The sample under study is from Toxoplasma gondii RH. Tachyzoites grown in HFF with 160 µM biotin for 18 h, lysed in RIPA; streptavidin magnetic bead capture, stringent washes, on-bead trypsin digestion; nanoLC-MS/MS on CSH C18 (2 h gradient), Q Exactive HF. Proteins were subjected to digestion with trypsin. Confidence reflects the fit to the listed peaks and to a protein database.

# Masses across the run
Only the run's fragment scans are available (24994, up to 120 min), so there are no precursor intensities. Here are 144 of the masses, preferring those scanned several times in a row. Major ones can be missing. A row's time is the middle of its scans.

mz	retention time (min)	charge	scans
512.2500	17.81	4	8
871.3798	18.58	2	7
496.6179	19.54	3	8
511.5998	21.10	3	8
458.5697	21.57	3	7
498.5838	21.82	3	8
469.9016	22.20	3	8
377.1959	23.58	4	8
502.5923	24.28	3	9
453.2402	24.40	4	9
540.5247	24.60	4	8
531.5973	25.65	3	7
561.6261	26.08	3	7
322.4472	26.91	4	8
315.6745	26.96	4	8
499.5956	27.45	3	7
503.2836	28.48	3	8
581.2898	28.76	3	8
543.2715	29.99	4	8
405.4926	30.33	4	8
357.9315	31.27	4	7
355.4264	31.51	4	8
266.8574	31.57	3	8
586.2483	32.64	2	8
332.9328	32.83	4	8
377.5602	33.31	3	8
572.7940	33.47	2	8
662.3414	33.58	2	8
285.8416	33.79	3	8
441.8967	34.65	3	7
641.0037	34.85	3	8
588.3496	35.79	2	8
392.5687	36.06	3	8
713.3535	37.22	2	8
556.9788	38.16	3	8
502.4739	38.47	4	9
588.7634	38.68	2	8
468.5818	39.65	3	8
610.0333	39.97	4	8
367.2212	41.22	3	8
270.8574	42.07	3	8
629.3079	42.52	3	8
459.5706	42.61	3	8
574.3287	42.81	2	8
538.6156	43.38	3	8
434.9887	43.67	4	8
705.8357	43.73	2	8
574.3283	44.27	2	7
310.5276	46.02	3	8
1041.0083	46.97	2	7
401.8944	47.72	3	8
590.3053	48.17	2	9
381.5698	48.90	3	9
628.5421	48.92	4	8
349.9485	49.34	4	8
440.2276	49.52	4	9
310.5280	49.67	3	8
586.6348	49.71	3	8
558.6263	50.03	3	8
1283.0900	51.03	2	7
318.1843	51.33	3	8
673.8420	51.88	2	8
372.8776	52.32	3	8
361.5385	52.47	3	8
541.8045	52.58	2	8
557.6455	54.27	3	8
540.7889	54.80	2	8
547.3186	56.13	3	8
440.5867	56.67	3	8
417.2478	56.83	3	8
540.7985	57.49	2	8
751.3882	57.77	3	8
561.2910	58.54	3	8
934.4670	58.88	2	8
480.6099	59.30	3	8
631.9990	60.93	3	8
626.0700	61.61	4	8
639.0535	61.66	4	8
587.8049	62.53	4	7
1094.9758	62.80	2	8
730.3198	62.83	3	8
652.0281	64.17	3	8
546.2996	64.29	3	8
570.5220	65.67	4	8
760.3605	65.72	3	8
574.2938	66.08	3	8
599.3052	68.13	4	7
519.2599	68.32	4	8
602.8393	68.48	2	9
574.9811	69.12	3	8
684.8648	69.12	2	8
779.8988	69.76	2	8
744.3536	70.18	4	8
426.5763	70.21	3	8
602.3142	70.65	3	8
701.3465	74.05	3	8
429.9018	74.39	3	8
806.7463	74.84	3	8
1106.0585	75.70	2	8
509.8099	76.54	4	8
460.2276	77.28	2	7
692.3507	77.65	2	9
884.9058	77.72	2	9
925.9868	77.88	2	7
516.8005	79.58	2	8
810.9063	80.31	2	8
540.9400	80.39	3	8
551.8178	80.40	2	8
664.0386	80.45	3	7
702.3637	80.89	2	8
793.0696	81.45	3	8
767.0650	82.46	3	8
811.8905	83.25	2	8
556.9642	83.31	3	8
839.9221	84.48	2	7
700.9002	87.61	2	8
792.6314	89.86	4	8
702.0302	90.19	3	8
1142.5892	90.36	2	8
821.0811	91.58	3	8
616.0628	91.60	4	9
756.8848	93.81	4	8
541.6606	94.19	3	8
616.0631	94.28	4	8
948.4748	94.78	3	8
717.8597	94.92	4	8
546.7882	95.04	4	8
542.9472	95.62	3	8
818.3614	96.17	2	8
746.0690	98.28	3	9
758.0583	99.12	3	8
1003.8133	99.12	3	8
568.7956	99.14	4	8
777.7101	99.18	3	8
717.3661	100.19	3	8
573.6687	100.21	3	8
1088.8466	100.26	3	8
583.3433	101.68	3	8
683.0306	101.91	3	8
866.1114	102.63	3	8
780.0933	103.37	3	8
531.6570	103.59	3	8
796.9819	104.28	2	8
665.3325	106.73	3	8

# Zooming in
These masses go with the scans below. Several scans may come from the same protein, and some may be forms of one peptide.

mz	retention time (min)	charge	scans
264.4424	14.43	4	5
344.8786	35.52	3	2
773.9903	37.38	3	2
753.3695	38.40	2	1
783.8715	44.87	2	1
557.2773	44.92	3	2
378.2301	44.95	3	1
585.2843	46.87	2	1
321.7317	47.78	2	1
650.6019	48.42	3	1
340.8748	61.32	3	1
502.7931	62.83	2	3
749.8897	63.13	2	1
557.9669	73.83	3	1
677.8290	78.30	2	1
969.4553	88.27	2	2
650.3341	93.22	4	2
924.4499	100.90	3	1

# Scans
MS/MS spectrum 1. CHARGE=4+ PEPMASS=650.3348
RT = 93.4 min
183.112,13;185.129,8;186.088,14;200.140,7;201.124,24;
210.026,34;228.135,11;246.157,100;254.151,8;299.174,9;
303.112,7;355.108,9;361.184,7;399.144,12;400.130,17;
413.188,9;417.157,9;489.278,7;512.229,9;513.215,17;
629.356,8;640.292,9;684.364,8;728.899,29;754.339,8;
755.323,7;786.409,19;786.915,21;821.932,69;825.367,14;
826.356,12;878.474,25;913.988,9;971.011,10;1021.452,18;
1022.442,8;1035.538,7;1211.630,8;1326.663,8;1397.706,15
Peak assignments: int(AI) 185.13, int(AN) 186.09, int(NL-CO) 200.14, int(NL) 228.14, y2 246.16, int(ANL) 299.17, b3 303.11, y3 361.18, b4-H2O 399.14, b4-NH3 400.13, b4 417.16, y4 489.28, b5-H2O 512.23, b5-NH3 513.22, b6-H2O 640.29, y13²⁺ 728.90, b7-H2O 754.34, b7-NH3 755.32, y14²⁺ 786.41, y14²⁺ isotope 786.92, y15²⁺ 821.93, b8-H2O 825.37, b8-NH3 826.36, y16²⁺ 878.47, y17²⁺ 913.99, y18²⁺ 971.01
Leading candidate: QCANLQNAIADAEQRGELALKDAR - highly likely, 90%

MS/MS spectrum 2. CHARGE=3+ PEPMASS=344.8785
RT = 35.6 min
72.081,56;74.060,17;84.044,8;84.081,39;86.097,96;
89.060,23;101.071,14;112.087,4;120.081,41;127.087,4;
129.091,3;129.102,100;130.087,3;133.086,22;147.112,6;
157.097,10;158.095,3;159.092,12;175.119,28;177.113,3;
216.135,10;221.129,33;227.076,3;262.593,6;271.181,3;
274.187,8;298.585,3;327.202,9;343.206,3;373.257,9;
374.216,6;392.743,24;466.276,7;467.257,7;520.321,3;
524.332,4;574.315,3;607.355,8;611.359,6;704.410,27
Peak assignments: Imm-V 72.08, Imm-K-NH3 84.08, Imm-L/I 86.10, Imm-R-NH3 112.09, Imm-F 120.08, y1-NH3 158.10, y1 175.12, int(SK) 216.14, y2 274.19, y3 373.26, y4 520.32, y5 607.36, y6 704.41
Leading candidate: LSKPSFVVR - highly likely, 90%

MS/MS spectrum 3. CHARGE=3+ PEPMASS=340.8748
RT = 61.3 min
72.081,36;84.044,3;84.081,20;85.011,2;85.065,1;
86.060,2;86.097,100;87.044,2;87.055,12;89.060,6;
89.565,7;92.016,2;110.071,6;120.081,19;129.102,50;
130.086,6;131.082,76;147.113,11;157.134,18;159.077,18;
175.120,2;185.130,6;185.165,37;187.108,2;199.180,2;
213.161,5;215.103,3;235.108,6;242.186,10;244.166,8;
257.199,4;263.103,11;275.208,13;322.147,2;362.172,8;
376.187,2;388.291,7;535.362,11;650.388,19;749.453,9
Peak assignments: Imm-V 72.08, Imm-K-NH3 84.08, Imm-L/I 86.10, Imm-F 120.08, y1-H2O 129.10, y1-NH3 130.09, a2 131.08, y1 147.11, int(AL-CO) 157.13, b2 159.08, int(AL) 185.13, int(LV-CO) 185.17, int(VD-CO) 187.11, int(LV) 213.16, int(VD) 215.10, int(DF-CO) 235.11, int(LK) 242.19, a3 244.17, y2-H2O 257.20, int(DF) 263.10, y2 275.21, int(VDF) 362.17, int(DFL) 376.19, y3 388.29, y4 535.36, y5 650.39, y6 749.45
Leading candidate: SALVDFLKK - almost certain, 99%

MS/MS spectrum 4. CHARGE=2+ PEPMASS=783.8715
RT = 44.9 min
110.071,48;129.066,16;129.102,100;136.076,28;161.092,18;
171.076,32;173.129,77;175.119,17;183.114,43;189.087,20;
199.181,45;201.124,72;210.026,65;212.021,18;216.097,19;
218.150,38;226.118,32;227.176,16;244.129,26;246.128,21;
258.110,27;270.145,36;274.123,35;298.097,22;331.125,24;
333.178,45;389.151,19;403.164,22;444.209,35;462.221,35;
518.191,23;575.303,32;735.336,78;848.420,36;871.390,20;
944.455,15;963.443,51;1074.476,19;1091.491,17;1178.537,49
Peak assignments: int(ST-CO) 161.09, int(ST-H2O) 171.08, a2 173.13, b2-H2O 183.11, int(ST) 189.09, b2 201.12, int(SQ) 216.10, y2 218.15, int(DK) 244.13, int(IC(cam)-CO) 246.13, b3-H2O 270.15, int(IC(cam)) 274.12, int(SQD) 331.13, y3 333.18, int(DIC(cam)) 389.15, int(C(cam)LE) 403.16, y4-H2O 444.21, y4 462.22, int(C(cam)LED) 518.19, y5 575.30, y6 735.34, y7 848.42, y8 963.44, y9-NH3 1074.48, y10 1178.54
Leading candidate: ISSTSQDIC(cam)LEDKA - almost certain, 99%

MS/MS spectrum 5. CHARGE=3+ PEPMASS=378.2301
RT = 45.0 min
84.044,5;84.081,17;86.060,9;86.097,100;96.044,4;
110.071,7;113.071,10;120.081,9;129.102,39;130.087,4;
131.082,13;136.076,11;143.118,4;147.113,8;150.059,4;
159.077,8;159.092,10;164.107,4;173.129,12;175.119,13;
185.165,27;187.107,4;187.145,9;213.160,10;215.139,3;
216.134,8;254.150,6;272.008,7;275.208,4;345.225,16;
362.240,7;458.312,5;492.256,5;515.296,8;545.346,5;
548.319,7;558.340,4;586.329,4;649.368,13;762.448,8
Peak assignments: Imm-K-NH3 84.08, Imm-L/I 86.10, y1-H2O 129.10, y1-NH3 130.09, a2 131.08, y1 147.11, b2 159.08, Imm-W 159.09, int(IV-CO) 185.17, int(TI-CO) 187.15, int(IV) 213.16, int(TI) 215.14, int(SK) 216.13, b3-H2O 254.15, y2 275.21, y3 362.24, y4 548.32, y5 649.37, y6 762.45
Leading candidate: GTIVLTWSKK - almost certain, 99%

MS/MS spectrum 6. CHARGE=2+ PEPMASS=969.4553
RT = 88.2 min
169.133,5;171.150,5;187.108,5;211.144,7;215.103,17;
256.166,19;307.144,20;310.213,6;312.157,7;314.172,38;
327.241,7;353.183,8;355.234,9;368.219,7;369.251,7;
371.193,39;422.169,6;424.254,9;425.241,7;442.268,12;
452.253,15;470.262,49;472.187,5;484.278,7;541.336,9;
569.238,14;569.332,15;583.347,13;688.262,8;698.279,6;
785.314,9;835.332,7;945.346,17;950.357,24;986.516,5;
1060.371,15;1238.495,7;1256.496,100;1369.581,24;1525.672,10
Peak assignments: a2 187.11, int(IP) 211.14, b2 215.10, int(VVG) 256.17, y2 307.14, int(VIP) 310.21, int(PVD) 312.16, b3 314.17, int(VVGV) 355.23, int(VGVI) 369.25, int(DVVG) 371.19, y3 422.17, int(IPVD) 425.24, a5 442.27, b5-H2O 452.25, b5 470.26, int(PVDC(cam)) 472.19, a6 541.34, y4 569.24, b6 569.33, int(PVDC(cam)SE) 688.26, y5 698.28, y6 785.31, y7 945.35, y8 1060.37, y10-H2O 1238.50, y10 1256.50, y11 1369.58, y13 1525.67
Leading candidate: VDVVGVIPVDC(cam)SEFDC(cam)K - almost certain, 99%

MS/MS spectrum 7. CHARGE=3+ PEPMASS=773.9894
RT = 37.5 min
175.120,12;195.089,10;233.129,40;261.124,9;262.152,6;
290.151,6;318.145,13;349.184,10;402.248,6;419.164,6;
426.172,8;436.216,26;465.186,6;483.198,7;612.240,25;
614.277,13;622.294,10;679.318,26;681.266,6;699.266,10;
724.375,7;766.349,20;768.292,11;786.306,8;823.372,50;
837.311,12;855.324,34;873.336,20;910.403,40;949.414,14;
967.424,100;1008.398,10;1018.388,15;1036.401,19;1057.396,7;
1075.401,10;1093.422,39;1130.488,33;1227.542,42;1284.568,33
Peak assignments: no ion series assigned
Leading candidate: none found

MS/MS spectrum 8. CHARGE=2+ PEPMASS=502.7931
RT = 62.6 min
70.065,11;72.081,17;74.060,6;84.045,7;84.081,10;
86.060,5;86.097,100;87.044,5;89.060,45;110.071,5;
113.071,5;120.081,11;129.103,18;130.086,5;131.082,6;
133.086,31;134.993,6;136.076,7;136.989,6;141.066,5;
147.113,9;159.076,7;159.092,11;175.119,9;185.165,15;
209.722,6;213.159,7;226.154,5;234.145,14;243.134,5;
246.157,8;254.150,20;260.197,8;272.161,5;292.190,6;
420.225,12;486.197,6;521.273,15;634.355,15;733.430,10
Against scan 5, the neutral mass is about 128.10 Da lighter. The peaks in common include that scan's b2 and y1. Shifted by that mass: scan 5's y3 to 234.15 (y2 here), y4 to 420.23 (y3 here), y5 to 521.27 (y4 here), y6 to 634.36 (y5 here).
Peak assignments: Imm-V 72.08, Imm-T 74.06, Imm-K-NH3 84.08, Imm-L/I 86.10, y1-H2O 129.10, y1-NH3 130.09, a2 131.08, b2-H2O 141.07, y1 147.11, b2 159.08, Imm-W 159.09, int(IV-CO) 185.17, int(IV) 213.16, y2 234.15, b3-H2O 254.15, b3 272.16, y3 420.23, y4 521.27, y5 634.36, y6 733.43
Leading candidate: GTIVLTWSK - almost certain, 99%

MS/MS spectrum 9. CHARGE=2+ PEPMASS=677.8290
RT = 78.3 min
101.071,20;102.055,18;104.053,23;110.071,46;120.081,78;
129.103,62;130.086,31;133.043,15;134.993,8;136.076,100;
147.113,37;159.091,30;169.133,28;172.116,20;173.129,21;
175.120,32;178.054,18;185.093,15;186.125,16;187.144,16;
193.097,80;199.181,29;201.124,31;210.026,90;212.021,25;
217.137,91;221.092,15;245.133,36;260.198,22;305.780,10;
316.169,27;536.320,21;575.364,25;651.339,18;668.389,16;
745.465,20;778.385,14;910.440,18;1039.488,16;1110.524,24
Peak assignments: Imm-E 102.06, Imm-M 104.05, Imm-F 120.08, Imm-C(cam) 133.04, y1 175.12, a2 217.14, b2 245.13, b3 316.17, y4 536.32, y5 651.34, y7 910.44, y8 1039.49, y9 1110.52
Leading candidate: MLAEC(cam)VDTFIR - almost certain, 99%

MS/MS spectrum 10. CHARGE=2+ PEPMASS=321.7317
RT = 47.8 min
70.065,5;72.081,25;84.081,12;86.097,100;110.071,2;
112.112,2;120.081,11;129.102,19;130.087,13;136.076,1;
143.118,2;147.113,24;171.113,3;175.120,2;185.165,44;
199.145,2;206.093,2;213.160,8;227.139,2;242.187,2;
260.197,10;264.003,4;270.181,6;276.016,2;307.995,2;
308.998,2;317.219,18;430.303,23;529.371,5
Peak assignments: no ion series assigned
Leading candidate: no confident match

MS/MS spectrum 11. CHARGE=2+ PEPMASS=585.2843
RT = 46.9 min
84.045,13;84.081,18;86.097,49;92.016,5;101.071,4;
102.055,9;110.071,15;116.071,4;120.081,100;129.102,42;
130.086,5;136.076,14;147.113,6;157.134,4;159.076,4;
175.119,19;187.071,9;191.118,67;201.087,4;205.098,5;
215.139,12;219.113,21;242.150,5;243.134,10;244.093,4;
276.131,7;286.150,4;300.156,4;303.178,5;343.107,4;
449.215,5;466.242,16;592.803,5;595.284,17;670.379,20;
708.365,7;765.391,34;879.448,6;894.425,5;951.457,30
Peak assignments: Imm-E-H2O 84.05, Imm-L/I 86.10, Imm-Q 101.07, Imm-E 102.06, Imm-F 120.08, Imm-Y 136.08, int(GE-CO) 159.08, y1 175.12, int(GE) 187.07, a2 191.12, int(FG) 205.10, int(LE-CO) 215.14, b2 219.11, int(LE) 243.13, int(GEG) 244.09, y2-NH3 286.15, int(EGL) 300.16, y2 303.18, y3-NH3 449.22, y3 466.24, y4 595.28, y5 708.37, y6 765.39, y7 894.43, y8 951.46
Leading candidate: AFGEGLEYQR - almost certain, 99%

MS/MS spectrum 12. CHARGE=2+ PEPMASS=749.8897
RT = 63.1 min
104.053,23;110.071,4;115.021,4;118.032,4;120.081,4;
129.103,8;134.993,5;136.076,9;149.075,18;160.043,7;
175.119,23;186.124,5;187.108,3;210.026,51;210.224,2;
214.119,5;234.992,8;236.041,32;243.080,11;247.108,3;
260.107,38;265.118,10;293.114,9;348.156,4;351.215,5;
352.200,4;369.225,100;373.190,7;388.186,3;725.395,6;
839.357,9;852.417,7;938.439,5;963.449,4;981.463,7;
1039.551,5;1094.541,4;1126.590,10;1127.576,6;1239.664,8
Peak assignments: Imm-M 104.05, y1 175.12, int(NV-CO) 186.12, int(NV) 214.12, b2-NH3 243.08, b2 260.11, y3-H2O 351.22, y3-NH3 352.20, y3 369.23, b3 373.19, y6 725.40, y9 1039.55, y10 1126.59, y11 1239.66
Leading candidate: MQLSTNVQLDPPR - almost certain, 99%

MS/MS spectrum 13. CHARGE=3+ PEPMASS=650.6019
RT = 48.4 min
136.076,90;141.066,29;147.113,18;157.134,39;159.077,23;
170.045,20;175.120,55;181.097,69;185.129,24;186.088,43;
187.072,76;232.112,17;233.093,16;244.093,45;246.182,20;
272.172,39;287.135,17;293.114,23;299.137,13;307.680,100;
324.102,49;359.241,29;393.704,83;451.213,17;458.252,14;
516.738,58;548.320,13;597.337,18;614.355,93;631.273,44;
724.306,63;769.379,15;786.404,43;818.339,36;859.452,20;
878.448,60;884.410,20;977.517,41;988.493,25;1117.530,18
Peak assignments: no ion series assigned
Leading candidate: not identified

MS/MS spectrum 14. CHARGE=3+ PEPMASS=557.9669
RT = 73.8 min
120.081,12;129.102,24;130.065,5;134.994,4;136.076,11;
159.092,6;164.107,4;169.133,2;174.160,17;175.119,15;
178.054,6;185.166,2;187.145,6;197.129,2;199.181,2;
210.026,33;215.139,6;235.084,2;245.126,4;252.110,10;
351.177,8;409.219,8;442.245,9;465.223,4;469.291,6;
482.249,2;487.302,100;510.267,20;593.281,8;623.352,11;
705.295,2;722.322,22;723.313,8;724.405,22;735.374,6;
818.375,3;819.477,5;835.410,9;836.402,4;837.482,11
Peak assignments: Imm-F 120.08, y1 175.12, b2-NH3 235.08, y2-NH3 245.13, b2 252.11, b3 351.18, y3 409.22, b4 465.22, y4 510.27, b5 593.28, y5 623.35, b6-NH3 705.30, b6 722.32, y6 724.41, b7-NH3 818.38, y7-H2O 819.48, b7 835.41, y7 837.48
Leading candidate: NHVNQELLTLTFSR - almost certain, 99%

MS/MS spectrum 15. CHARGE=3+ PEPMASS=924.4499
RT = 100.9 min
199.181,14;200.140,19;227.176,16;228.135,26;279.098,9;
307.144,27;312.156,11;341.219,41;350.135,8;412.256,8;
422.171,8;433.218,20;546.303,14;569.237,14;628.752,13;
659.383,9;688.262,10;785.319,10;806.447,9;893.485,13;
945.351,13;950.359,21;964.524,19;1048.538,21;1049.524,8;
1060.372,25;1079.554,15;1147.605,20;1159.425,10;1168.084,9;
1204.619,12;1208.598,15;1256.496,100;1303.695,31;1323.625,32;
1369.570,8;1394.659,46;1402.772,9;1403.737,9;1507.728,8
Relative to scan 6, the neutral mass is about 833.43 Da heavier. The peaks in common include scan 6's y2, y3, y4, y6, y7, y8, y10 and y11. Shifted by that mass: scan 6's b2 to 1048.54 (b10 here), b3 to 1147.61 (b11 here), b5 to 1303.70 (b13 here), b6 to 1402.77 (b14 here).
Peak assignments: a3 200.14, b3 228.14, int(YD) 279.10, y2 307.14, int(PVD) 312.16, int(AYD) 350.14, y3 422.17, y4 569.24, y10²⁺ 628.75, int(PVDC(cam)SE) 688.26, y6 785.32, y7 945.35, b10 1048.54, y8 1060.37, b11 1147.61, y10 1256.50, b13 1303.70, y11 1369.57, b14 1402.77
Leading candidate: GVAYDLSKVDVVGVIPVDC(cam)SEFDC(cam)K - almost certain, 99%

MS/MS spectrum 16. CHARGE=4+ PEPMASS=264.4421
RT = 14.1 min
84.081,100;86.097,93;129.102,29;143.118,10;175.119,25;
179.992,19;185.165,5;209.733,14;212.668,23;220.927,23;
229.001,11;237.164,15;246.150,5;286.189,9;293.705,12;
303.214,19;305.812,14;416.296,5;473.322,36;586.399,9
Peak assignments: no ion series assigned
Leading candidate: unknown

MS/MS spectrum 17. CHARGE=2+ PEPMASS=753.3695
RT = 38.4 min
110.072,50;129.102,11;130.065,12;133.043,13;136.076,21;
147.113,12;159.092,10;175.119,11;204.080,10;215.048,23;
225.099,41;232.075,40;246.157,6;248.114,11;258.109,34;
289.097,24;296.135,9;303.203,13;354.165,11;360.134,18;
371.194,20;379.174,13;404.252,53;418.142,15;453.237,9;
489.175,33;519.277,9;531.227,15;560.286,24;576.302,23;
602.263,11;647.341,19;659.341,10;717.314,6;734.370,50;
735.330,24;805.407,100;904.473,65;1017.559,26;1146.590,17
Peak assignments: y1-H2O 129.10, Imm-C(cam) 133.04, y1 147.11, a2 204.08, b2 232.08, int(QE) 258.11, int(C(cam)Q) 289.10, y3 303.20, b3 360.13, int(QEL) 371.19, y4 404.25, int(C(cam)QE) 418.14, b4 489.18, y5 519.28, int(C(cam)QEL) 531.23, y6 576.30, b5 602.26, y7 647.34, y8 734.37, y9 805.41, y10 904.47, y11 1017.56, y12 1146.59
Leading candidate: AC(cam)QELVASAGDTGVK - almost certain, 99%

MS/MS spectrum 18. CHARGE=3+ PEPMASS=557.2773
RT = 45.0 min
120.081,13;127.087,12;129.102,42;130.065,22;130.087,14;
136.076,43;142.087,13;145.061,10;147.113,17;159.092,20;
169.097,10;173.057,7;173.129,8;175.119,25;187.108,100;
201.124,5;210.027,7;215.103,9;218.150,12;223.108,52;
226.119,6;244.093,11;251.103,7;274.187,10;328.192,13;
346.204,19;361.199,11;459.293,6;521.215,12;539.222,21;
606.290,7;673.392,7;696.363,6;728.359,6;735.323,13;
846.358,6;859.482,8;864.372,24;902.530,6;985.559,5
Peak assignments: y1-H2O 129.10, y1-NH3 130.09, Imm-Y 136.08, y1 147.11, a2 187.11, y2-NH3 201.12, b2 215.10, y2 218.15, int(DGA) 244.09, y6-H2O²⁺ 328.19, y4 459.29, y6 673.39, y13-CH4SO²⁺ 696.36, y13²⁺ 728.36, y8 902.53
Leading candidate: DVDGAYM(ox)TKVDLQAK - almost certain, 99%

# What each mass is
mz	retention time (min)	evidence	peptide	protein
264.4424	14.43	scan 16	unknown	-
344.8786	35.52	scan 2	LSKPSFVVR	-
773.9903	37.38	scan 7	unknown	-
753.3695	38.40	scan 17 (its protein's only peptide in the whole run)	AC(cam)QELVASAGDTGVK	TPR domain-containing protein (B9Q5A1) (rests on one peptide)
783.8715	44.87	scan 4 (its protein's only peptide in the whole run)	ISSTSQDIC(cam)LEDKA	Putative transmembrane protein (B9PZ47) (rests on one peptide)
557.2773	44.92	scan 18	DVDGAYM(ox)TKVDLQAK	-
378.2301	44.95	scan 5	GTIVLTWSKK	Immune mapped protein 2 N-terminal domain-containing protein (A0A125YJ57)
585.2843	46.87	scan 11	AFGEGLEYQR	DnaJ domain-containing protein (V4ZD10)
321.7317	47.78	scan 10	unknown	-
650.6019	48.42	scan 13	unknown	-
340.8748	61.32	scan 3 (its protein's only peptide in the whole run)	SALVDFLKK	46 kDa FK506-binding nuclear protein, putative (B6KBN3) (rests on one peptide)
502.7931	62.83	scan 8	GTIVLTWSK	Immune mapped protein 2 N-terminal domain-containing protein (A0A125YJ57)
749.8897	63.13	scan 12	MQLSTNVQLDPPR	Immune mapped protein 2 N-terminal domain-containing protein (A0A125YJ57)
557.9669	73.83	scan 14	NHVNQELLTLTFSR	DnaJ domain-containing protein (V4ZD10)
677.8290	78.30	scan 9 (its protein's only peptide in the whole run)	MLAEC(cam)VDTFIR	26S proteasome non-ATPase regulatory subunit 1,putative (A0A0F7UVS5) (rests on one peptide)
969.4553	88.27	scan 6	VDVVGVIPVDC(cam)SEFDC(cam)K	Immune mapped protein 2 N-terminal domain-containing protein (A0A125YJ57)
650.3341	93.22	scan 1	QCANLQNAIADAEQRGELALKDAR	-
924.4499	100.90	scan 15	GVAYDLSKVDVVGVIPVDC(cam)SEFDC(cam)K	Immune mapped protein 2 N-terminal domain-containing protein (A0A125YJ57)

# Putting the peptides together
- Scans 5, 6, 8, 12 and 15: 5 peptides of Immune mapped protein 2 N-terminal domain-containing protein (TGVEG_227030, A0A125YJ57). These scans cover residues 28-37, 64-76 and 125-149 of its 170 residues.
- Scans 11 and 14: 2 peptides of DnaJ domain-containing protein (BN1205_044750, V4ZD10). These scans cover residues 443-452 and 491-504 of its 659 residues.